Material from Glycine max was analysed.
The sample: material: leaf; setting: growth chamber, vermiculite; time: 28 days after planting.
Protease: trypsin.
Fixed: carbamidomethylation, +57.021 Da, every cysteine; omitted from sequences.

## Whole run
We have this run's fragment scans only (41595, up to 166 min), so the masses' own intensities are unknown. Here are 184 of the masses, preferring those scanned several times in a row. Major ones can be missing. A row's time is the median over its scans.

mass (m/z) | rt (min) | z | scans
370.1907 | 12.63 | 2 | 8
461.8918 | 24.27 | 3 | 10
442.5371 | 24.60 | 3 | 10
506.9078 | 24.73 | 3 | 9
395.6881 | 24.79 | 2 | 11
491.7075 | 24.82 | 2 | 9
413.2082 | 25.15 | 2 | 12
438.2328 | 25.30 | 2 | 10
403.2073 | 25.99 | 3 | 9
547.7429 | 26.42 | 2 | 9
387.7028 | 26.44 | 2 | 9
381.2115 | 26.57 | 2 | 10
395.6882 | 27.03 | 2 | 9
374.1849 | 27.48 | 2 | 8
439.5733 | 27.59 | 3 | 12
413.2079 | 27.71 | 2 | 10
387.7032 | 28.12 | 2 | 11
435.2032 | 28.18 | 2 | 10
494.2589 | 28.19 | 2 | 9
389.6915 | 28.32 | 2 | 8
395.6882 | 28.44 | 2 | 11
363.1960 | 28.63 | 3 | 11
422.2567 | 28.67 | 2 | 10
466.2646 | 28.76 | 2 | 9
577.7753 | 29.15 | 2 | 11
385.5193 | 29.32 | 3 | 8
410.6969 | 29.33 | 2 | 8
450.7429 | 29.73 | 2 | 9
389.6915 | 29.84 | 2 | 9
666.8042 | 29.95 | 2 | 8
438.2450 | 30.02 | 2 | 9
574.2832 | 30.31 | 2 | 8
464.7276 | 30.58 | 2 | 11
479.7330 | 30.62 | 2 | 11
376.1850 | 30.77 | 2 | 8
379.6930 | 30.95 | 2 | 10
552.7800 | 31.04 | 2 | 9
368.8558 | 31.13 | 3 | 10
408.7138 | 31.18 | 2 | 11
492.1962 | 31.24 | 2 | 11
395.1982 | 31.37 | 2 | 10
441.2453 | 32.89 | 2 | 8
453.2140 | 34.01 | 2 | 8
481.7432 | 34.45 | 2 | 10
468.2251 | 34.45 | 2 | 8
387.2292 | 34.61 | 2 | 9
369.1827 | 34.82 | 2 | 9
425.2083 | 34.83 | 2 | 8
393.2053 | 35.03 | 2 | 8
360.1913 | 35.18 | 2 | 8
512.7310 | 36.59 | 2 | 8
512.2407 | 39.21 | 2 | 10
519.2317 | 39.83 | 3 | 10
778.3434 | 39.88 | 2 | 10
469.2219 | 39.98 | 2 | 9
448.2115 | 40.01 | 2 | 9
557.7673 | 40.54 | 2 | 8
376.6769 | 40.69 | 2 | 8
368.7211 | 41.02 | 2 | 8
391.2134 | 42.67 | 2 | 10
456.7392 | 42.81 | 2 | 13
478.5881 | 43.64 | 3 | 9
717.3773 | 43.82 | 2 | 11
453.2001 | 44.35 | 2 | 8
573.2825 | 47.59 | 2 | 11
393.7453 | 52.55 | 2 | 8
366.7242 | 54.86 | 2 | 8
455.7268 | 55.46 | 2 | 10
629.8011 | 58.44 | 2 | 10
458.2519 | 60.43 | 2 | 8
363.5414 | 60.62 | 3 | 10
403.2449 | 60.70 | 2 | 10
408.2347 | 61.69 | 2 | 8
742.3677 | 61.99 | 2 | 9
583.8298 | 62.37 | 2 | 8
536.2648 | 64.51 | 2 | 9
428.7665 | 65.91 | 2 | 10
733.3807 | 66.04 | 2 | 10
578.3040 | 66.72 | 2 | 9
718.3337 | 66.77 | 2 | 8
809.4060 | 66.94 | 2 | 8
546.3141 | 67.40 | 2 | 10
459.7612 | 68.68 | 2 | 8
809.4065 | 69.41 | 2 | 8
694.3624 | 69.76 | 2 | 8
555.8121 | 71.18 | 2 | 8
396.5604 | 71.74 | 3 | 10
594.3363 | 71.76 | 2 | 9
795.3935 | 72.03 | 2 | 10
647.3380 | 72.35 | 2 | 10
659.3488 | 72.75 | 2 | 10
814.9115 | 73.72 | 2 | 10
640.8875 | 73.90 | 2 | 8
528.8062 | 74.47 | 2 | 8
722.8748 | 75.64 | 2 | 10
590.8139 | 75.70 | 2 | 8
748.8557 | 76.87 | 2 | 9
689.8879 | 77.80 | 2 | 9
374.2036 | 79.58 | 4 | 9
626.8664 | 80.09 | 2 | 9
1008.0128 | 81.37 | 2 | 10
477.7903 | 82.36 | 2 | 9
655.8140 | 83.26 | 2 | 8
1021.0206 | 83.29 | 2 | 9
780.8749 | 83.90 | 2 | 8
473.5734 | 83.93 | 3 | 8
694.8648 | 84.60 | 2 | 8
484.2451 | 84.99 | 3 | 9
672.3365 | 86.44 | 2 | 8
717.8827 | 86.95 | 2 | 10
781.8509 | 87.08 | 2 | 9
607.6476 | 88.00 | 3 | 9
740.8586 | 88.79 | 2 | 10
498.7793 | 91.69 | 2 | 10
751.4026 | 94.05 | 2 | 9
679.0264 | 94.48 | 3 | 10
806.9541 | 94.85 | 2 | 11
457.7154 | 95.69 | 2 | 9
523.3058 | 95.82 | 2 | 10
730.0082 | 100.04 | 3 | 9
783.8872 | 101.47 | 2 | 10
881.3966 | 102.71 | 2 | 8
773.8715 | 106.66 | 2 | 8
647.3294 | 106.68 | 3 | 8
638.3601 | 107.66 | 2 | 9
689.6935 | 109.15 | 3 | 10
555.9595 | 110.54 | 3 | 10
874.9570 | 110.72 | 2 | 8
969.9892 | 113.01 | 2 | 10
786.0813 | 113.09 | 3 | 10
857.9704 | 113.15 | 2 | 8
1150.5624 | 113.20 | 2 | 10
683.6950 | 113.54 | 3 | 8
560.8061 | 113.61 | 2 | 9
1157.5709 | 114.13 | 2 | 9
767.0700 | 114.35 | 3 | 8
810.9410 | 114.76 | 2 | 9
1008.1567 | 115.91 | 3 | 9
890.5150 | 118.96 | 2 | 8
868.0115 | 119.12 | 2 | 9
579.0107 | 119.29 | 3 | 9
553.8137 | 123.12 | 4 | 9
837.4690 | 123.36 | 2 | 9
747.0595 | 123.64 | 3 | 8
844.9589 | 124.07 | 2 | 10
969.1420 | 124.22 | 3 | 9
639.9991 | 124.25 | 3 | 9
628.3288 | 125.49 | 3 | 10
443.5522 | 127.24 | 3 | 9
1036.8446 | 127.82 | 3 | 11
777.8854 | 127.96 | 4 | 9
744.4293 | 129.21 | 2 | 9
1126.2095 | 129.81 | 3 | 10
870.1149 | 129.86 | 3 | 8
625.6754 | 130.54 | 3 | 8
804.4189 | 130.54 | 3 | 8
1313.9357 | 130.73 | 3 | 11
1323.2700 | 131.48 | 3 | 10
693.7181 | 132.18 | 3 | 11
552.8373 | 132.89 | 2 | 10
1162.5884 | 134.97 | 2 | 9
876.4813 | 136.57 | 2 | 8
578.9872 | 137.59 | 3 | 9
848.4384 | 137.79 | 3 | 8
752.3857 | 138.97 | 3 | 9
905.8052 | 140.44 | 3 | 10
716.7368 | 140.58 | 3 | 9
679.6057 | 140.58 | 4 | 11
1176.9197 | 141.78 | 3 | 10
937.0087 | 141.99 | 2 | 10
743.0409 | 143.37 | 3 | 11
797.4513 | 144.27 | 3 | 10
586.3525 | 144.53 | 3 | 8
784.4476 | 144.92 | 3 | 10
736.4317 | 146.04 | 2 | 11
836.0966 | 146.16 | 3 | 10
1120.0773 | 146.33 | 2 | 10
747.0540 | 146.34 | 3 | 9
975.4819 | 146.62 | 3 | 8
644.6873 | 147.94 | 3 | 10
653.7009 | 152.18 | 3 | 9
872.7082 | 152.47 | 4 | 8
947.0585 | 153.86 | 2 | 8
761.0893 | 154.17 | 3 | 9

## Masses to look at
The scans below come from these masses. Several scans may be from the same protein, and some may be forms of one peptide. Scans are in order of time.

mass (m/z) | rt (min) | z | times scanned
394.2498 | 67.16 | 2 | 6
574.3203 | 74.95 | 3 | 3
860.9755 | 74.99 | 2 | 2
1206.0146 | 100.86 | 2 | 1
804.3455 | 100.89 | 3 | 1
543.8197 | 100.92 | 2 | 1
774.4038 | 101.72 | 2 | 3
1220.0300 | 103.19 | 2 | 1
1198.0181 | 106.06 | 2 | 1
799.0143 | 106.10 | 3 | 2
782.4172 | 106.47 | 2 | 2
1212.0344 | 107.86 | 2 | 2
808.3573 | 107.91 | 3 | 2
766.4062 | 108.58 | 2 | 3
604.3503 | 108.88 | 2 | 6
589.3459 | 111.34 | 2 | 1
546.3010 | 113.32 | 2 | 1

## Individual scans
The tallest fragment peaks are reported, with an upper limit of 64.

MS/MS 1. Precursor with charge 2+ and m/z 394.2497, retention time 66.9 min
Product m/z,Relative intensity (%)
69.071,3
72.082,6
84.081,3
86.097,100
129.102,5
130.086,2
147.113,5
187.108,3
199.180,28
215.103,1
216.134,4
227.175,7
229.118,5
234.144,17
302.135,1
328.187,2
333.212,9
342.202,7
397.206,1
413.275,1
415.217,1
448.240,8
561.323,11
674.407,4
Ranking:
1. ILIDVSK, probability 0.95
Source protein: (S)-2-hydroxy-acid oxidase (LOC100170730, I1MJ29)
Fragment ions:
V immonium: 72.08
K-NH3 immonium: 84.08
L/I immonium: 86.10
y(1)-H2O: 129.10
y(1)-NH3: 130.09
y(1): 147.11
VS internal: 187.11
a(2): 199.18
DV internal: 215.10
y(2)-H2O: 216.13
b(2): 227.18
ID internal: 229.12
y(2): 234.14
DVS internal: 302.14
IDV internal: 328.19
y(3): 333.21
LID internal: 342.20
IDVS internal: 415.22
y(4): 448.24
y(5): 561.32
y(6): 674.41

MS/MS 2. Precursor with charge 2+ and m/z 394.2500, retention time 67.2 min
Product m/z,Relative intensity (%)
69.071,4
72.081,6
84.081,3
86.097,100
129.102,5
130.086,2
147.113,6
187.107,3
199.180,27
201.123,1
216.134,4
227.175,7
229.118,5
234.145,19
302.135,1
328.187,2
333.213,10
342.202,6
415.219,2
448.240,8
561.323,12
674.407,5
Same precursor as scan 1 and at about the same time. Recurring here: scan 1's b(2), y(1), y(2), y(3), y(4), y(5) and y(6).
Ranking:
1. ILIDVSK, probability 0.95
Source protein: (S)-2-hydroxy-acid oxidase (LOC100170730, I1MJ29)
Fragment ions:
V immonium: 72.08
K-NH3 immonium: 84.08
L/I immonium: 86.10
y(1)-H2O: 129.10
y(1)-NH3: 130.09
y(1): 147.11
VS internal: 187.11
a(2): 199.18
ID-CO internal: 201.12
y(2)-H2O: 216.13
b(2): 227.18
ID internal: 229.12
y(2): 234.15
DVS internal: 302.14
IDV internal: 328.19
y(3): 333.21
LID internal: 342.20
IDVS internal: 415.22
y(4): 448.24
y(5): 561.32
y(6): 674.41

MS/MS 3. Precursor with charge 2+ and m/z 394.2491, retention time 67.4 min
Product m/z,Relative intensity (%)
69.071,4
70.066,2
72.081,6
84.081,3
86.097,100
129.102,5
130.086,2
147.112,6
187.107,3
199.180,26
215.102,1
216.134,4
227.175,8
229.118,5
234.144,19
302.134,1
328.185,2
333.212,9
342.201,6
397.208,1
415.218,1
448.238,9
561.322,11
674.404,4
Same precursor as scan 1 and at about the same time. Recurring here: that scan's b(2), y(1), y(2), y(3), y(4), y(5) and y(6).
Ranking:
1. ILIDVSK, probability 0.95
Source protein: (S)-2-hydroxy-acid oxidase (LOC100170730, I1MJ29)
Fragment ions:
V immonium: 72.08
K-NH3 immonium: 84.08
L/I immonium: 86.10
y(1)-H2O: 129.10
y(1)-NH3: 130.09
y(1): 147.11
VS internal: 187.11
a(2): 199.18
DV internal: 215.10
y(2)-H2O: 216.13
b(2): 227.18
ID internal: 229.12
y(2): 234.14
DVS internal: 302.13
IDV internal: 328.19
y(3): 333.21
LID internal: 342.20
IDVS internal: 415.22
y(4): 448.24
y(5): 561.32
y(6): 674.40

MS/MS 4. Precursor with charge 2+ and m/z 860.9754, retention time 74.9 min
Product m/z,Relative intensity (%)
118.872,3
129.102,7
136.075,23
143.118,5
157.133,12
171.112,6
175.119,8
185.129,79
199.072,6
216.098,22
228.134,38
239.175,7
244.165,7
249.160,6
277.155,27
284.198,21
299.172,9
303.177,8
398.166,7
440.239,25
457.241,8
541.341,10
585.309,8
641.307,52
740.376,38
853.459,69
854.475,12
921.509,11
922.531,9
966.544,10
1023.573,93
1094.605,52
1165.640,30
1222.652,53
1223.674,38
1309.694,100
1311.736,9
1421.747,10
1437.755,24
Ranking:
1. IAVQSGAAGIIVSNHGAR, probability 0.99
Source protein: a variant or close relative of (S)-2-hydroxy-acid oxidase (LOC100170730, I1MJ29)
Fragment ions:
AV-CO internal: 143.12
a(2): 157.13
AV internal: 171.11
y(1): 175.12
b(2): 185.13
QS internal: 216.10
VQ internal: 228.13
b(3): 284.20
AVQ internal: 299.17
y(3): 303.18
y(4): 440.24
y(6): 641.31
y(7): 740.38
y(8): 853.46
y(9): 966.54
y(10): 1023.57
y(11): 1094.61
y(12): 1165.64
y(13): 1222.65
y(14): 1309.69
y(15): 1437.76

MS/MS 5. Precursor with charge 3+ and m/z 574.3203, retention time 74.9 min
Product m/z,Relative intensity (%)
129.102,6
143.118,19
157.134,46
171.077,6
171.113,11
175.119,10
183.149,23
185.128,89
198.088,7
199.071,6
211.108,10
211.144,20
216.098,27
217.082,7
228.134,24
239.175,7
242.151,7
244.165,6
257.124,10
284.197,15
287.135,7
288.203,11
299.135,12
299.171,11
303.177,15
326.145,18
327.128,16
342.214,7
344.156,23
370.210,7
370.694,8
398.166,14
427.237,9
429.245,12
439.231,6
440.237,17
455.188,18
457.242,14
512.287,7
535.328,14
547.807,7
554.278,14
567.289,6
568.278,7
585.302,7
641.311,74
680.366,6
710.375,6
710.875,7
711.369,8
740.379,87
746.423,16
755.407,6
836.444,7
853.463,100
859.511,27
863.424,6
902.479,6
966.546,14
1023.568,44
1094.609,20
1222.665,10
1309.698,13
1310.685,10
The same neutral mass as scan 4, at another charge and at about the same time. Recurring here: that scan's y(6), y(7), y(8), y(9), y(10), y(11), y(13) and y(14).
Ranking:
1. IAVQSGAAGIIVSNHGAR, probability 0.99
Source protein: a variant or close relative of (S)-2-hydroxy-acid oxidase (LOC100170730, I1MJ29)
Fragment ions:
AV-CO internal: 143.12
a(2): 157.13
AV internal: 171.11
y(1): 175.12
b(2): 185.13
QS-H2O internal: 198.09
QS internal: 216.10
VQ internal: 228.13
AGI internal: 242.15
GAAG internal: 257.12
b(3): 284.20
SGAA internal: 287.14
AVQ internal: 299.17
y(3): 303.18
QSGA internal: 344.16
y(7)++: 370.69
y(8)++: 427.24
y(4): 440.24
y(10)++: 512.29
y(11)++: 547.81
y(5): 554.28
y(6): 641.31
b(8)-H2O: 680.37
y(15)-H2O++: 710.38
y(15)-NH3++: 710.88
y(7): 740.38
b(9): 755.41
y(8)-NH3: 836.44
y(8): 853.46
y(9): 966.55
y(10): 1023.57
y(11): 1094.61
y(13): 1222.67
y(14): 1309.70

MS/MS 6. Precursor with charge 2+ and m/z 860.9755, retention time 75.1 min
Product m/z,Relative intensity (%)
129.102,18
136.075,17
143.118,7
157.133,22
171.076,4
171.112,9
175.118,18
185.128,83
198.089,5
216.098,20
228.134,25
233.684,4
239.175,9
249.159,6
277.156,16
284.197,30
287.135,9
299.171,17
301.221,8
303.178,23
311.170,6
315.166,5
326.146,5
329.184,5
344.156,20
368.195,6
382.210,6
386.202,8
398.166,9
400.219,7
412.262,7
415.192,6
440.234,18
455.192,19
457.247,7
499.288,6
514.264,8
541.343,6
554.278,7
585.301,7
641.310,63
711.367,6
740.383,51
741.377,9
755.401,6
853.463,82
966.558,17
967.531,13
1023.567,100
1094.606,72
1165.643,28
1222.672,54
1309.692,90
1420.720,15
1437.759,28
The same precursor as scan 4 and at about the same time. Recurring here: that scan's y(8), y(9), y(10), y(11), y(12), y(13), y(14) and y(15).
Ranking:
1. IAVQSGAAGIIVSNHGAR, probability 0.99
Source protein: a variant or close relative of (S)-2-hydroxy-acid oxidase (LOC100170730, I1MJ29)
Fragment ions:
AV-CO internal: 143.12
a(2): 157.13
AV internal: 171.11
y(1): 175.12
b(2): 185.13
QS-H2O internal: 198.09
QS internal: 216.10
VQ internal: 228.13
b(3): 284.20
SGAA internal: 287.14
AVQ internal: 299.17
y(3): 303.18
VQS internal: 315.17
QSGA internal: 344.16
AVQS internal: 386.20
b(4): 412.26
y(4): 440.23
b(5): 499.29
y(5): 554.28
y(6): 641.31
y(7): 740.38
b(9): 755.40
y(8): 853.46
y(9): 966.56
y(10): 1023.57
y(11): 1094.61
y(12): 1165.64
y(13): 1222.67
y(14): 1309.69
y(15)-NH3: 1420.72
y(15): 1437.76

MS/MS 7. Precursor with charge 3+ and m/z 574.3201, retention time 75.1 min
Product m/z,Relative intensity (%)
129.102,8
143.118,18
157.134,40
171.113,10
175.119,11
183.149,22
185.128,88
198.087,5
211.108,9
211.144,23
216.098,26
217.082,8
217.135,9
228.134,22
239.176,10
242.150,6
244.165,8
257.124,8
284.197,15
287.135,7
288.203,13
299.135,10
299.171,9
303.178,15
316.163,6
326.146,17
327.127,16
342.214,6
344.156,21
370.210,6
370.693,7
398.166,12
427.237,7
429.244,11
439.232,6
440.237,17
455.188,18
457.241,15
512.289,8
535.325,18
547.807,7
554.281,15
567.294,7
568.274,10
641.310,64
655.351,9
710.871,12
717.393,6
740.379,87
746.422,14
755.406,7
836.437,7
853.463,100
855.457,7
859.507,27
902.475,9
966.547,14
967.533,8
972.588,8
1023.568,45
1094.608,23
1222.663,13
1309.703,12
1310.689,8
The same precursor as scan 5 and at about the same time. Shared peaks include scan 5's y(8)++, y(9), y(10), y(10)++, y(11), y(11)++, y(13) and y(14).
Ranking:
1. IAVQSGAAGIIVSNHGAR, probability 0.99
Source protein: a variant or close relative of (S)-2-hydroxy-acid oxidase (LOC100170730, I1MJ29)
Fragment ions:
AV-CO internal: 143.12
a(2): 157.13
AV internal: 171.11
y(1): 175.12
b(2): 185.13
QS-H2O internal: 198.09
QS internal: 216.10
VQ internal: 228.13
AGI internal: 242.15
GAAG internal: 257.12
b(3): 284.20
SGAA internal: 287.14
AVQ internal: 299.17
y(3): 303.18
QSGA internal: 344.16
y(7)++: 370.69
y(8)++: 427.24
y(4): 440.24
y(10)++: 512.29
y(11)++: 547.81
y(5): 554.28
y(6): 641.31
y(14)++: 655.35
y(15)-NH3++: 710.87
y(7): 740.38
b(9): 755.41
y(8)-NH3: 836.44
y(8): 853.46
y(9): 966.55
y(10): 1023.57
y(11): 1094.61
y(13): 1222.66
y(14): 1309.70

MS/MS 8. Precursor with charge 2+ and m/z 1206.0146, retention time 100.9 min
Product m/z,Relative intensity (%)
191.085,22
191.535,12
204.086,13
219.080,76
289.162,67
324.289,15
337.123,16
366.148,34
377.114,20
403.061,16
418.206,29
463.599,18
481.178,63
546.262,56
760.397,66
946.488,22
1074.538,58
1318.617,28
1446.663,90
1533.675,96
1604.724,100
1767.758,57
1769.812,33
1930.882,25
Ranking:
1. M(+15.99)AFDYYASGAEDQWTLQENR, probability 0.99
Source protein: (S)-2-hydroxy-acid oxidase (LOC100170730, I1MJ29)
Fragment ions:
a(2): 191.09
b(2): 219.08
y(2): 289.16
b(3): 366.15
y(3): 418.21
b(4): 481.18
y(4): 546.26
y(6): 760.40
y(7): 946.49
y(8): 1074.54
y(10): 1318.62
y(12): 1446.66
y(13): 1533.68
y(14): 1604.72
y(16): 1930.88

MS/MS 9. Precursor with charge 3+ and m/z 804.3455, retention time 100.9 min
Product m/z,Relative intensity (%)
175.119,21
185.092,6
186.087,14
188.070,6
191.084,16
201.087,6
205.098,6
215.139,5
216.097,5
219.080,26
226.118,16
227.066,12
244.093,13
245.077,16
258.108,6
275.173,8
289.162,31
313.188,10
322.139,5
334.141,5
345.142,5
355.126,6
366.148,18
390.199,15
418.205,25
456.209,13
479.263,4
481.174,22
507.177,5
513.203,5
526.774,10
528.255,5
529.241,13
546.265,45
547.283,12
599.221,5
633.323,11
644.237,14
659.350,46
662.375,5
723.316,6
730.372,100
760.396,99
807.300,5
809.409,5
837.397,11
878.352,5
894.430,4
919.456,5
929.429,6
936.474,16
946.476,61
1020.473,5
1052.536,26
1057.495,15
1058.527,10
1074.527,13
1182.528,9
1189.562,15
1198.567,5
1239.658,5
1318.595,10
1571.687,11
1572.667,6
The same neutral mass as scan 8, in a different charge state and at about the same time. The peaks in common include scan 8's b(4), y(2), y(3), y(4), y(6), y(7), y(8) and y(10).
Ranking:
1. M(+15.99)AFDYYASGAEDQWTLQENR, probability 0.99
Source protein: (S)-2-hydroxy-acid oxidase (LOC100170730, I1MJ29)
Fragment ions:
y(1): 175.12
a(2): 191.08
AE internal: 201.09
TL internal: 215.14
ASG internal: 216.10
b(2): 219.08
ED-H2O internal: 227.07
DQ internal: 244.09
ED internal: 245.08
QE internal: 258.11
y(2): 289.16
YAS internal: 322.14
AFD internal: 334.14
SGAE internal: 345.14
b(3): 366.15
y(3): 418.21
b(4): 481.17
y(4)-H2O: 528.26
y(4)-NH3: 529.24
y(4): 546.27
b(5): 644.24
y(5): 659.35
y(6): 760.40
b(6): 807.30
y(7): 946.48
y(8)-NH3: 1057.50
y(8): 1074.53
y(9): 1189.56
y(10): 1318.60

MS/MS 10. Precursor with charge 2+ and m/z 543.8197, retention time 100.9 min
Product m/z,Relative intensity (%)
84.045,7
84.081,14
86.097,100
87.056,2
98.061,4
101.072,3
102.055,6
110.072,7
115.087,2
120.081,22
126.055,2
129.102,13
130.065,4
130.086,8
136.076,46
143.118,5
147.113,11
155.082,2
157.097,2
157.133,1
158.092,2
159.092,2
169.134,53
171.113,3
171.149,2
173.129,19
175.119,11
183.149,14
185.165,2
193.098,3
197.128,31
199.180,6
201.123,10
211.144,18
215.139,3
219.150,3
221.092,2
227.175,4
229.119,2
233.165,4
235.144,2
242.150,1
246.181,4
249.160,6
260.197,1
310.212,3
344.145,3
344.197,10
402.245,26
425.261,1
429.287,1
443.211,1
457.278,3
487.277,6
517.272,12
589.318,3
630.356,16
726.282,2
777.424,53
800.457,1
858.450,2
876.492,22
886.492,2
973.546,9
Ranking:
1. IPVFLDGGIR, probability 0.99
Source protein: a variant or close relative of (S)-2-hydroxy-acid oxidase (LOC100170730, I1MJ29)
Fragment ions:
L/I immonium: 86.10
F immonium: 120.08
GI-CO internal: 143.12
y(1)-NH3: 158.09
PV-CO internal: 169.13
GI internal: 171.11
y(1): 175.12
a(2): 183.15
PV internal: 197.13
LD-CO internal: 201.12
b(2): 211.14
LD internal: 229.12
b(3): 310.21
PVF internal: 344.20
y(4): 402.25
a(4): 429.29
b(4): 457.28
y(9)++: 487.28
y(5): 517.27
y(6): 630.36
y(7): 777.42
y(8): 876.49
y(9): 973.55

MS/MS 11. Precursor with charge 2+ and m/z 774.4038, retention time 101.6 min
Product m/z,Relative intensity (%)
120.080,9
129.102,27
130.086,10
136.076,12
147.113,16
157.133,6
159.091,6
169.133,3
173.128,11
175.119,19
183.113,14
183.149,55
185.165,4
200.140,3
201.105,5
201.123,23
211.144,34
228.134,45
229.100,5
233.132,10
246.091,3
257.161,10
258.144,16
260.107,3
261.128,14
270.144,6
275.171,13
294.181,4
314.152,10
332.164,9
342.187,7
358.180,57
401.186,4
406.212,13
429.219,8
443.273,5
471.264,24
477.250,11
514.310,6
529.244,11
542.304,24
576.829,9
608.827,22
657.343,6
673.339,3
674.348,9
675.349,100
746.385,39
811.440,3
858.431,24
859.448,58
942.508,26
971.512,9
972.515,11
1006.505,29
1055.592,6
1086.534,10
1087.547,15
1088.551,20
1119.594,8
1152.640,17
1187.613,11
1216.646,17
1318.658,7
Ranking:
1. ISMPIM(+15.99)LAPTAMQK, probability 0.50
2. ISMPIM(+15.99)IAPTAMQK, probability 0.50
Source protein: a variant or close relative of (S)-2-hydroxy-acid oxidase (LOC100170730, I1MJ29)
Fragment ions (first sequence):
y(1)-H2O: 129.10
y(1)-NH3: 130.09
y(1): 147.11
a(2): 173.13
b(2)-H2O: 183.11
b(2): 201.12
y(2)-H2O: 257.16
y(2)-NH3: 258.14
APT internal: 270.14
y(2): 275.17
b(3)-H2O: 314.15
b(3): 332.16
MPI internal: 342.19
PIM(+15.99) internal: 358.18
PTAM internal: 401.19
y(3): 406.21
b(4): 429.22
PIM(+15.99)L internal: 471.26
y(4): 477.25
a(5): 514.31
PTAMQ internal: 529.24
b(5): 542.30
y(11)-CH4SO++: 576.83
y(11)++: 608.83
y(6)-H2O: 657.34
y(12)++: 674.35
y(6): 675.35
y(7): 746.39
y(9)-CH4SO: 942.51
y(9): 1006.51
y(10)-CH4SO: 1055.59
y(10): 1119.59
y(11)-CH4SO: 1152.64
y(11): 1216.65

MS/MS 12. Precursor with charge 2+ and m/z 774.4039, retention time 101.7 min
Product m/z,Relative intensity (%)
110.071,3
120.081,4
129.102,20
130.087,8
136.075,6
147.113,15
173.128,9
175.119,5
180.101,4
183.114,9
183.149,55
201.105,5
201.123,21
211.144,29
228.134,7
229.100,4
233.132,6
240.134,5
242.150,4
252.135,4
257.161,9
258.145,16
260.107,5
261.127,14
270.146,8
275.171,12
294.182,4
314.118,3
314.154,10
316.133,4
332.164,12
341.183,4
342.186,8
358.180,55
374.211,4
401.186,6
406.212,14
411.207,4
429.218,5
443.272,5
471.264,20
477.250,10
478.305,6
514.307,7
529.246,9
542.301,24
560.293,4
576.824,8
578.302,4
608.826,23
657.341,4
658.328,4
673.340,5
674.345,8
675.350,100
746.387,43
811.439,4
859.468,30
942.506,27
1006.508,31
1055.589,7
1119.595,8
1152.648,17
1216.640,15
Ranking:
1. ISMPIM(+15.99)LAPTAMQK, probability 0.50
2. ISMPIM(+15.99)IAPTAMQK, probability 0.50
Source protein: a variant or close relative of (S)-2-hydroxy-acid oxidase (LOC100170730, I1MJ29)
Fragment ions (first sequence):
y(1)-H2O: 129.10
y(1)-NH3: 130.09
y(1): 147.11
a(2): 173.13
b(2)-H2O: 183.11
PI-CO internal: 183.15
MP-CO internal: 201.11
b(2): 201.12
PI internal: 211.14
MP internal: 229.10
IM(+15.99)-CO internal: 233.13
APT-H2O internal: 252.14
y(2)-H2O: 257.16
y(2)-NH3: 258.15
MQ internal: 260.11
IM(+15.99) internal: 261.13
APT internal: 270.15
y(2): 275.17
b(3)-H2O: 314.15
SMP internal: 316.13
b(3): 332.16
APTA internal: 341.18
MPI internal: 342.19
PIM(+15.99) internal: 358.18
IM(+15.99)L internal: 374.21
PTAM internal: 401.19
y(3): 406.21
b(4)-H2O: 411.21
b(4): 429.22
PIM(+15.99)L internal: 471.26
y(4): 477.25
a(5): 514.31
PTAMQ internal: 529.25
b(5): 542.30
y(10)++: 560.29
y(11)-CH4SO++: 576.82
y(5): 578.30
y(11)++: 608.83
y(6)-H2O: 657.34
y(6)-NH3: 658.33
y(12)++: 674.35
y(6): 675.35
y(7): 746.39
y(8): 859.47
y(9)-CH4SO: 942.51
y(9): 1006.51
y(10)-CH4SO: 1055.59
y(10): 1119.60
y(11)-CH4SO: 1152.65
y(11): 1216.64

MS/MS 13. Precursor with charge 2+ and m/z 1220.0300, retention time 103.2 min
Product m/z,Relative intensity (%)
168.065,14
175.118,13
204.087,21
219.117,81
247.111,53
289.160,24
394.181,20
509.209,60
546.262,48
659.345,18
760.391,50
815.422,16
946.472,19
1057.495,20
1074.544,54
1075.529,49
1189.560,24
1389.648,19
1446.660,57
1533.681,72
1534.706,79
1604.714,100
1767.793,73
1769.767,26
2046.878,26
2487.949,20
Ranking:
1. M(+15.99)VFDYYASGAEDQWTLQENR, probability 0.99
Source protein: a variant or close relative of (S)-2-hydroxy-acid oxidase (LOC100170730, I1MJ29)
Fragment ions:
y(1): 175.12
a(2): 219.12
b(2): 247.11
y(2): 289.16
b(3): 394.18
b(4): 509.21
y(4): 546.26
y(5): 659.35
y(6): 760.39
y(7): 946.47
y(8)-NH3: 1057.50
y(8): 1074.54
y(9): 1189.56
y(11): 1389.65
y(12): 1446.66
y(13): 1533.68
y(14): 1604.71
y(15): 1767.79

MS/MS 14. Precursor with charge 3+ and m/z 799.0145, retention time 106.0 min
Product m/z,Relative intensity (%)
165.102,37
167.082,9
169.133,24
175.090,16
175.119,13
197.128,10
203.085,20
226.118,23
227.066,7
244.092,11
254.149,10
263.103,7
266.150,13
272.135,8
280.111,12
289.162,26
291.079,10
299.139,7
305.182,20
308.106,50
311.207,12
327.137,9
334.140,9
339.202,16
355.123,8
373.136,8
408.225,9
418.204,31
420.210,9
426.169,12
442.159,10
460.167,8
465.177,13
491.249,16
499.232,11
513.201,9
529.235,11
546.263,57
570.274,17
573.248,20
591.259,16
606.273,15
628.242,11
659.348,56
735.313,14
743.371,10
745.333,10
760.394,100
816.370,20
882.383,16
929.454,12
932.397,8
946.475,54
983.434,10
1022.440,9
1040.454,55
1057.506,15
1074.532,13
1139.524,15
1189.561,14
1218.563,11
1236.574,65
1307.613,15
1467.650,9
Compared with scan 8, this peptide measures about 15.99 Da lighter. The peaks in common include that scan's y(2), y(3), y(4), y(6), y(7) and y(8). Moved by the same mass: scan 8's b(2) to 203.09, b(4) to 465.18.
Ranking:
1. MAFDYYASGAEDQWTLQENR, probability 0.99
Source protein: (S)-2-hydroxy-acid oxidase (LOC100170730, I1MJ29)
Fragment ions:
a(2): 175.09
y(1): 175.12
b(2): 203.09
y(2)-NH3: 272.14
y(2): 289.16
AFD internal: 334.14
EDQ-H2O internal: 355.12
EDQ internal: 373.14
y(3): 418.20
FDY internal: 426.17
DYY internal: 442.16
b(4): 465.18
DYYA internal: 513.20
y(4)-NH3: 529.24
y(4): 546.26
b(5): 628.24
y(5): 659.35
y(6)-NH3: 743.37
y(6): 760.39
y(7)-NH3: 929.45
y(7): 946.48
y(8)-NH3: 1057.51
y(8): 1074.53
y(9): 1189.56
Probably mixed in: FCPSVPGALCAPVGTFEDADGTK (3+), giving y(3) 305.18, b(2) 308.11, y(4) 420.21, y(5) 491.25, b(5) 591.26, y(6) 606.27, y(7) 735.31, b(7) 745.33, b(8) 816.37, y(8) 882.38, y(9) 983.43, y(10) 1040.45, y(11) 1139.52, y(12) 1236.57, y(13) 1307.61, y(14) 1467.65

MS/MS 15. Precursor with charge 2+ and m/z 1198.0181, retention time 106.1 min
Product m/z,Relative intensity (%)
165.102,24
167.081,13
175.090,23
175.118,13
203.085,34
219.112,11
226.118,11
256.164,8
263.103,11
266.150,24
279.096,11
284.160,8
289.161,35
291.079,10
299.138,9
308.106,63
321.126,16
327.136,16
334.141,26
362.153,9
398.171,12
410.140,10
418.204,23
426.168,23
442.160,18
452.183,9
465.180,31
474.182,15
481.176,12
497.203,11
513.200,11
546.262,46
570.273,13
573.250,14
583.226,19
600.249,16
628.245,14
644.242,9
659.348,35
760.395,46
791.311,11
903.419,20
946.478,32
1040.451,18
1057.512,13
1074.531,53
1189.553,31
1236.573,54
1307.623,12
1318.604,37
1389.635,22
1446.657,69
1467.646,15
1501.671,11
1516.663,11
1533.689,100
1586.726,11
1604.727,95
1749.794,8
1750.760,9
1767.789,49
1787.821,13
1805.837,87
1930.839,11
Same neutral mass as scan 14, in a different charge state and at about the same time. Shared peaks include scan 14's y(2), y(3), y(4), y(5), y(6), y(7), y(8) and y(9).
Ranking:
1. MAFDYYASGAEDQWTLQENR, probability 0.99
Source protein: (S)-2-hydroxy-acid oxidase (LOC100170730, I1MJ29)
Fragment ions:
a(2): 175.09
y(1): 175.12
b(2): 203.09
AF internal: 219.11
FD internal: 263.10
DY internal: 279.10
y(2): 289.16
YY-CO internal: 299.14
YY internal: 327.14
AFD internal: 334.14
YYA internal: 398.17
y(3): 418.20
FDY internal: 426.17
DYY internal: 442.16
b(4): 465.18
AFDY internal: 497.20
DYYA internal: 513.20
y(4): 546.26
a(5): 600.25
b(5): 628.25
y(5): 659.35
y(6): 760.40
b(6): 791.31
y(7): 946.48
y(8)-NH3: 1057.51
y(8): 1074.53
y(9): 1189.55
y(10): 1318.60
y(11): 1389.64
y(12): 1446.66
y(13)-NH3: 1516.66
y(13): 1533.69
y(14)-H2O: 1586.73
y(14): 1604.73
y(15)-H2O: 1749.79
y(15)-NH3: 1750.76
y(15): 1767.79
y(16): 1930.84
Probably mixed in: FCPSVPGALCAPVGTFEDADGTK (2+), giving b(2) 308.11, y(10) 1040.45, y(12) 1236.57, y(14) 1467.65, y(18) 1805.84

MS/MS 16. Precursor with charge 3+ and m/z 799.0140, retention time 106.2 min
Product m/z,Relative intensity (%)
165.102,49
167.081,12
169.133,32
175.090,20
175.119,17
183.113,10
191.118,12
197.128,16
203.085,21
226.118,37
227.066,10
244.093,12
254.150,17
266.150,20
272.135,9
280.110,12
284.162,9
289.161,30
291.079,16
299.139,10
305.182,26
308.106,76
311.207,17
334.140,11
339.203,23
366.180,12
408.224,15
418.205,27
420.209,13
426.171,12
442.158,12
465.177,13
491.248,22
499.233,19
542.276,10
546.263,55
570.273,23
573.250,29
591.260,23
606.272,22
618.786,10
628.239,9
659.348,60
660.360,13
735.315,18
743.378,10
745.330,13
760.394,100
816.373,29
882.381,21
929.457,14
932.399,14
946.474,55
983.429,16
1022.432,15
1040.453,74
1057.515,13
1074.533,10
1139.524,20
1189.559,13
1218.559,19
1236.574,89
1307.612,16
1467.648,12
The same neutral mass as scan 15, at another charge and at about the same time. Recurring here: scan 15's y(2), y(3), y(4), y(5), y(6), y(7), y(8) and y(9).
Ranking:
1. MAFDYYASGAEDQWTLQENR, probability 0.99
Source protein: (S)-2-hydroxy-acid oxidase (LOC100170730, I1MJ29)
Fragment ions:
a(2): 175.09
y(1): 175.12
b(2): 203.09
y(2)-NH3: 272.14
y(2): 289.16
AFD internal: 334.14
y(3): 418.21
DYY internal: 442.16
b(4): 465.18
y(4): 546.26
b(5): 628.24
y(5): 659.35
y(6): 760.39
y(7): 946.47
y(8)-NH3: 1057.52
y(8): 1074.53
y(9): 1189.56
Probably mixed in: FCPSVPGALCAPVGTFEDADGTK (3+), giving y(3) 305.18, b(2) 308.11, y(4) 420.21, y(5) 491.25, b(5) 591.26, y(6) 606.27, y(7) 735.32, b(7) 745.33, b(8) 816.37, y(8) 882.38, b(9) 929.46, y(9) 983.43, y(10) 1040.45, y(11) 1139.52, y(12) 1236.57, y(13) 1307.61, y(14) 1467.65

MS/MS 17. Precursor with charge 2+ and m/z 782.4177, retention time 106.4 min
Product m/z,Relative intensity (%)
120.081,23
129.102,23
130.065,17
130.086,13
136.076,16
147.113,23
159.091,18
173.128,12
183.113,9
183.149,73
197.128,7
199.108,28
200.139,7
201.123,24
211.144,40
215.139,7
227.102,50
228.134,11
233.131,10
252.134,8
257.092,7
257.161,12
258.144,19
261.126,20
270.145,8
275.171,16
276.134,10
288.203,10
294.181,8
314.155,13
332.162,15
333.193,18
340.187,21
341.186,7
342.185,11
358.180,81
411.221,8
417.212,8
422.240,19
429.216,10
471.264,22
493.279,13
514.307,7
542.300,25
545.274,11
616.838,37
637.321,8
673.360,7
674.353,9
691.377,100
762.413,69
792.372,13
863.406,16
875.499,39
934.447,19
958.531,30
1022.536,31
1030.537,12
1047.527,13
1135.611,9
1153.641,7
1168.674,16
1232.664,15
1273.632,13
Ranking:
1. ISMPIM(+15.99)IAPTAFQK, probability 0.99
Source protein: (S)-2-hydroxy-acid oxidase (LOC100170730, I1MJ29)
Fragment ions:
F immonium: 120.08
y(1)-H2O: 129.10
y(1)-NH3: 130.09
y(1): 147.11
a(2): 173.13
b(2)-H2O: 183.11
PI-CO internal: 183.15
PT internal: 199.11
b(2): 201.12
PI internal: 211.14
IM(+15.99)-CO internal: 233.13
APT-H2O internal: 252.13
y(2)-H2O: 257.16
y(2)-NH3: 258.14
IM(+15.99) internal: 261.13
APT internal: 270.15
y(2): 275.17
FQ internal: 276.13
b(3)-H2O: 314.16
b(3): 332.16
MPI internal: 342.19
PIM(+15.99) internal: 358.18
PTAF internal: 417.21
y(3): 422.24
b(4): 429.22
PIM(+15.99)I internal: 471.26
y(4): 493.28
a(5): 514.31
b(5): 542.30
PTAFQ internal: 545.27
y(11)++: 616.84
y(6)-H2O: 673.36
y(6)-NH3: 674.35
y(6): 691.38
y(7): 762.41
y(8): 875.50
y(9)-CH4SO: 958.53
y(9): 1022.54
y(10): 1135.61
y(11)-CH4SO: 1168.67
y(11): 1232.66

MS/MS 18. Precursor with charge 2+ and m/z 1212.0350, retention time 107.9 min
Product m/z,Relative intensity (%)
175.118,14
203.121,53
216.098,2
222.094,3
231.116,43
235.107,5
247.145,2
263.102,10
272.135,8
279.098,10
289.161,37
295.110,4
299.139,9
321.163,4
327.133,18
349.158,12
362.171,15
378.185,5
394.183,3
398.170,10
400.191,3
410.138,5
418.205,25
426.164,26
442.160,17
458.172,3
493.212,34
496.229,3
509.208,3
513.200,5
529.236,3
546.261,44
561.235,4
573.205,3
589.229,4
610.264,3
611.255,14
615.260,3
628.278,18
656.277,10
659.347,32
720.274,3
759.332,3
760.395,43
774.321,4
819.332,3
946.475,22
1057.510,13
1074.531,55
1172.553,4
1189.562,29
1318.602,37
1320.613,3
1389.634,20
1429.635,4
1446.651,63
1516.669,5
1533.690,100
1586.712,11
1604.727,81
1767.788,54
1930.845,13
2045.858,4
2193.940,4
Relative to scan 13, the neutral mass is about 15.99 Da lighter. Recurring here: scan 13's y(7), y(8), y(9), y(11), y(12), y(13), y(14) and y(15). Moved by the same mass: that scan's b(2) to 231.12, b(3) to 378.19, b(4) to 493.21.
Ranking:
1. MVFDYYASGAEDQWTLQENR, probability 0.99
Source protein: a variant or close relative of (S)-2-hydroxy-acid oxidase (LOC100170730, I1MJ29)
Fragment ions:
y(1): 175.12
a(2): 203.12
ASG internal: 216.10
b(2): 231.12
YA internal: 235.11
VF internal: 247.15
FD internal: 263.10
y(2)-NH3: 272.14
DY internal: 279.10
y(2): 289.16
YY-CO internal: 299.14
YY internal: 327.13
VFD internal: 362.17
b(3): 378.19
YYA internal: 398.17
y(3)-H2O: 400.19
y(3): 418.21
FDY internal: 426.16
DYY internal: 442.16
b(4): 493.21
DYYA internal: 513.20
y(4)-NH3: 529.24
y(4): 546.26
FDYY internal: 589.23
a(5): 628.28
b(5): 656.28
y(5): 659.35
y(6): 760.40
b(6): 819.33
y(7): 946.48
y(8)-NH3: 1057.51
y(8): 1074.53
y(9): 1189.56
y(10): 1318.60
y(11): 1389.63
y(12)-NH3: 1429.64
y(12): 1446.65
y(13)-NH3: 1516.67
y(13): 1533.69
y(14)-H2O: 1586.71
y(14): 1604.73
y(15): 1767.79
y(16): 1930.85
y(17): 2045.86

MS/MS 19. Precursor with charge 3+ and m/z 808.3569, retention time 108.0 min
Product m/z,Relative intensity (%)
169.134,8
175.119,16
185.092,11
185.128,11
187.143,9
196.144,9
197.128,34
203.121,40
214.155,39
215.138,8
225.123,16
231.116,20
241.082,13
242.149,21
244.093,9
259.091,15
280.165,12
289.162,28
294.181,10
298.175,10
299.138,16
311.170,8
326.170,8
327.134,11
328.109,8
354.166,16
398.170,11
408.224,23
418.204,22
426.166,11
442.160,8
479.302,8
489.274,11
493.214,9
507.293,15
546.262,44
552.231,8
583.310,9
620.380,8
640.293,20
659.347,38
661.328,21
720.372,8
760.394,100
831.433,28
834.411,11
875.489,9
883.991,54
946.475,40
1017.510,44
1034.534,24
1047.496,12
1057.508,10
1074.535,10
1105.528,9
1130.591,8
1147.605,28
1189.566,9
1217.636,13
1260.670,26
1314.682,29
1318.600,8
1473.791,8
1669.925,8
Same neutral mass as scan 18, at another charge and at about the same time. The peaks in common include that scan's y(3), y(4), y(5), y(6), y(7), y(8), y(9) and y(10).
Ranking:
1. MVFDYYASGAEDQWTLQENR, probability 0.99
Source protein: a variant or close relative of (S)-2-hydroxy-acid oxidase (LOC100170730, I1MJ29)
Fragment ions:
y(1): 175.12
a(2): 203.12
b(2): 231.12
y(2): 289.16
YYA internal: 398.17
y(3): 418.20
FDY internal: 426.17
DYY internal: 442.16
b(4): 493.21
y(4): 546.26
y(5): 659.35
y(6): 760.39
y(7): 946.48
y(8)-NH3: 1057.51
y(8): 1074.54
y(9): 1189.57
y(10): 1318.60

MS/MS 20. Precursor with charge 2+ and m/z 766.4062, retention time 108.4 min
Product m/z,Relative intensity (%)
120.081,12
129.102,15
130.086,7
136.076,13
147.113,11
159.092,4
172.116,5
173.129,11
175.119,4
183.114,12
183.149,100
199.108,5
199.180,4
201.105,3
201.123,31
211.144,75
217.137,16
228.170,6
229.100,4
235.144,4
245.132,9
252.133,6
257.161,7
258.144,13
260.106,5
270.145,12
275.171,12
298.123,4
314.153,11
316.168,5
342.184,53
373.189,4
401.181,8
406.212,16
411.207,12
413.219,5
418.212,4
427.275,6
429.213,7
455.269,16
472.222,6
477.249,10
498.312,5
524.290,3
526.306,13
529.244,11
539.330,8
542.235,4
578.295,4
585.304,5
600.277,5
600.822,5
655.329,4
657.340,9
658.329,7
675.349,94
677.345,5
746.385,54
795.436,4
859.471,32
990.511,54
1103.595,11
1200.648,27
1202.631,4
Ranking:
1. ISMPIMLAPTAMQK, probability 0.50
2. ISMPIMIAPTAMQK, probability 0.50
Source protein: a variant or close relative of (S)-2-hydroxy-acid oxidase (LOC100170730, I1MJ29)
Fragment ions (first sequence):
y(1)-H2O: 129.10
y(1)-NH3: 130.09
y(1): 147.11
a(2): 173.13
b(2)-H2O: 183.11
PI-CO internal: 183.15
PT internal: 199.11
MP-CO internal: 201.11
b(2): 201.12
PI internal: 211.14
IM-CO internal: 217.14
MP internal: 229.10
IM internal: 245.13
APT-H2O internal: 252.13
y(2)-H2O: 257.16
y(2)-NH3: 258.14
MQ internal: 260.11
APT internal: 270.15
y(2): 275.17
b(3)-H2O: 314.15
MLA internal: 316.17
MPI internal: 342.18
y(3): 406.21
b(4)-H2O: 411.21
MLAP internal: 413.22
b(4): 429.21
PIML internal: 455.27
y(4): 477.25
b(5)-H2O: 524.29
PIMLA internal: 526.31
PTAMQ internal: 529.24
y(5): 578.30
y(11)++: 600.82
b(6)-H2O: 655.33
y(6)-H2O: 657.34
y(6): 675.35
y(7): 746.39
y(8): 859.47
y(9): 990.51
y(10): 1103.60
y(11): 1200.65

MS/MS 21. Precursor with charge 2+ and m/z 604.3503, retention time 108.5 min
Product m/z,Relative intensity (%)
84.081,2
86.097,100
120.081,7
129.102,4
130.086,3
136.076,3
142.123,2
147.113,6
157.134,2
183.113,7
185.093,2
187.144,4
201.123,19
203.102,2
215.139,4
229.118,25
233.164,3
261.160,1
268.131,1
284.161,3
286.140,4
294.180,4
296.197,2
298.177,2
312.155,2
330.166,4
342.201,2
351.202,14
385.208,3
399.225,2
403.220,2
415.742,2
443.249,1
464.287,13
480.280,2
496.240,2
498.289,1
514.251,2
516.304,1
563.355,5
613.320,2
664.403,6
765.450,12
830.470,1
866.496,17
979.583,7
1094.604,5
Ranking:
1. IDLTTTVLGFK, probability 0.50
2. IDITTTVLGFK, probability 0.50
Source protein: (S)-2-hydroxy-acid oxidase (LOC100170730, I1MJ29)
Fragment ions (first sequence):
K-NH3 immonium: 84.08
L/I immonium: 86.10
F immonium: 120.08
y(1)-H2O: 129.10
y(1)-NH3: 130.09
y(1): 147.11
TT-H2O internal: 185.09
LT-CO internal: 187.14
a(2): 201.12
TT internal: 203.10
LT internal: 215.14
b(2): 229.12
y(2): 294.18
DLT-H2O internal: 312.16
DLT internal: 330.17
b(3): 342.20
y(3): 351.20
TTTV internal: 403.22
b(4): 443.25
y(4): 464.29
y(5): 563.36
y(6): 664.40
y(7): 765.45
y(8): 866.50
y(9): 979.58
y(10): 1094.60

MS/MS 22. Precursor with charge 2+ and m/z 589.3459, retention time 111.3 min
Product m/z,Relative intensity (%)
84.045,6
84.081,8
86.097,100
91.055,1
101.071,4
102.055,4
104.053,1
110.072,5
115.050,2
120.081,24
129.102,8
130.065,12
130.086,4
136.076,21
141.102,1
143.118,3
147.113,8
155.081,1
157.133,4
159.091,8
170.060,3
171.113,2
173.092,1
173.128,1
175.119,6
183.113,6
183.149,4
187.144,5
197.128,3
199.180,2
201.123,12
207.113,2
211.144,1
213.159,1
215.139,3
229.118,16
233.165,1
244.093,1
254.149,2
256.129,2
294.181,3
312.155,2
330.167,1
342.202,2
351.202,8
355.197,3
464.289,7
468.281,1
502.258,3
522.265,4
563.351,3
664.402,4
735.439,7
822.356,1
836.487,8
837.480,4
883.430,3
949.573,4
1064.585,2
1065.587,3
Ranking:
1. IDLTATVLGFK, probability 0.99
Source protein: a variant or close relative of (S)-2-hydroxy-acid oxidase (LOC100170730, I1MJ29)
Fragment ions:
K-NH3 immonium: 84.08
L/I immonium: 86.10
F immonium: 120.08
y(1)-H2O: 129.10
y(1)-NH3: 130.09
LG-CO internal: 143.12
y(1): 147.11
TA-H2O internal: 155.08
LG internal: 171.11
TA internal: 173.09
LT-CO internal: 187.14
LT-H2O internal: 197.13
a(2): 201.12
VL internal: 213.16
LT internal: 215.14
b(2): 229.12
y(2): 294.18
DLT-H2O internal: 312.16
DLT internal: 330.17
b(3): 342.20
y(3): 351.20
y(4): 464.29
y(5): 563.35
y(6): 664.40
y(7): 735.44
y(8): 836.49
y(9): 949.57

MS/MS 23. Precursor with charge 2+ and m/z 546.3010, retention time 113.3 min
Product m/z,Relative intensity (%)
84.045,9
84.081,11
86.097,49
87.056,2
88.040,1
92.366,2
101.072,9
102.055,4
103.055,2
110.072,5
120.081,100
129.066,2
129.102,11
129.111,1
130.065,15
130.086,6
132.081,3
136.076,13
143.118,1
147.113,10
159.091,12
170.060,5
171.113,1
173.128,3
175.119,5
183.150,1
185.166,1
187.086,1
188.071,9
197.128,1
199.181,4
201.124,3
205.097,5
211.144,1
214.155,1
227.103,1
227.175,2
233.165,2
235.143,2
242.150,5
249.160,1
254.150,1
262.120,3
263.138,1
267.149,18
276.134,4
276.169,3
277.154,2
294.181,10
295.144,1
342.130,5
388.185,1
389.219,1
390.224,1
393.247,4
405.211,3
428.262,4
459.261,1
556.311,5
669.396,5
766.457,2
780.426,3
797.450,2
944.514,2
Ranking:
1. FFQLYVFK, probability 0.99
Source protein: a variant or close relative of (S)-2-hydroxy-acid oxidase (LOC100170730, I1MJ29)
Fragment ions:
Q-NH3 immonium: 84.05
K-NH3 immonium: 84.08
L/I immonium: 86.10
Q immonium: 101.07
F immonium: 120.08
y(1)-H2O: 129.10
y(1)-NH3: 130.09
Y immonium: 136.08
y(1): 147.11
QL-CO internal: 214.16
YV-CO internal: 235.14
QL internal: 242.15
YV internal: 263.14
a(2): 267.15
FQ internal: 276.13
y(2)-H2O: 276.17
y(2)-NH3: 277.15
y(2): 294.18
b(2): 295.14
FQL internal: 389.22
y(3): 393.25
QLY internal: 405.21
y(4): 556.31
y(5): 669.40
y(6)-NH3: 780.43
y(6): 797.45
y(7): 944.51

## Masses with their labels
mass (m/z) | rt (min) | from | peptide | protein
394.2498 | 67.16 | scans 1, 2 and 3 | ILIDVSK | (S)-2-hydroxy-acid oxidase (I1MJ29)
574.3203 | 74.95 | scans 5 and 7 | IAVQSGAAGIIVSNHGAR | a variant or close relative of (S)-2-hydroxy-acid oxidase (I1MJ29)
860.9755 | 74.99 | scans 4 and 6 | IAVQSGAAGIIVSNHGAR | a variant or close relative of (S)-2-hydroxy-acid oxidase (I1MJ29)
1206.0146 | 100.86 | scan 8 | M(+15.99)AFDYYASGAEDQWTLQENR | (S)-2-hydroxy-acid oxidase (I1MJ29)
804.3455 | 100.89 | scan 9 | M(+15.99)AFDYYASGAEDQWTLQENR | (S)-2-hydroxy-acid oxidase (I1MJ29)
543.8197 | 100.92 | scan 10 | IPVFLDGGIR | a variant or close relative of (S)-2-hydroxy-acid oxidase (I1MJ29)
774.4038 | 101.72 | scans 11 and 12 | ISMPIM(+15.99)LAPTAMQK (I or L uncertain) | a variant or close relative of (S)-2-hydroxy-acid oxidase (I1MJ29)
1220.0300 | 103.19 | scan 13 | M(+15.99)VFDYYASGAEDQWTLQENR | a variant or close relative of (S)-2-hydroxy-acid oxidase (I1MJ29)
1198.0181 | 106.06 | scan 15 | MAFDYYASGAEDQWTLQENR | (S)-2-hydroxy-acid oxidase (I1MJ29)
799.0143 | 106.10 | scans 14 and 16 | MAFDYYASGAEDQWTLQENR | (S)-2-hydroxy-acid oxidase (I1MJ29)
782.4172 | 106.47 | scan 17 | ISMPIM(+15.99)IAPTAFQK | (S)-2-hydroxy-acid oxidase (I1MJ29)
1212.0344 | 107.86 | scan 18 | MVFDYYASGAEDQWTLQENR | a variant or close relative of (S)-2-hydroxy-acid oxidase (I1MJ29)
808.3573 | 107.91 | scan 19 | MVFDYYASGAEDQWTLQENR | a variant or close relative of (S)-2-hydroxy-acid oxidase (I1MJ29)
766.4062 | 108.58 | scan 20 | ISMPIMLAPTAMQK (I or L uncertain) | a variant or close relative of (S)-2-hydroxy-acid oxidase (I1MJ29)
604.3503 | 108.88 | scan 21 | IDLTTTVLGFK (I or L uncertain) | (S)-2-hydroxy-acid oxidase (I1MJ29)
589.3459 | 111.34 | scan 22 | IDLTATVLGFK | a variant or close relative of (S)-2-hydroxy-acid oxidase (I1MJ29)
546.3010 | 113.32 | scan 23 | FFQLYVFK | a variant or close relative of (S)-2-hydroxy-acid oxidase (I1MJ29)

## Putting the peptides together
- Scans 1, 2, 3, 4, 5, 6, 7, 8, 9, 10, 11, 12, 13, 14, 15, 16, 17, 18, 19, 20, 21, 22 and 23: 10 peptides of (S)-2-hydroxy-acid oxidase (LOC100170730, I1MJ29) or of its close relatives.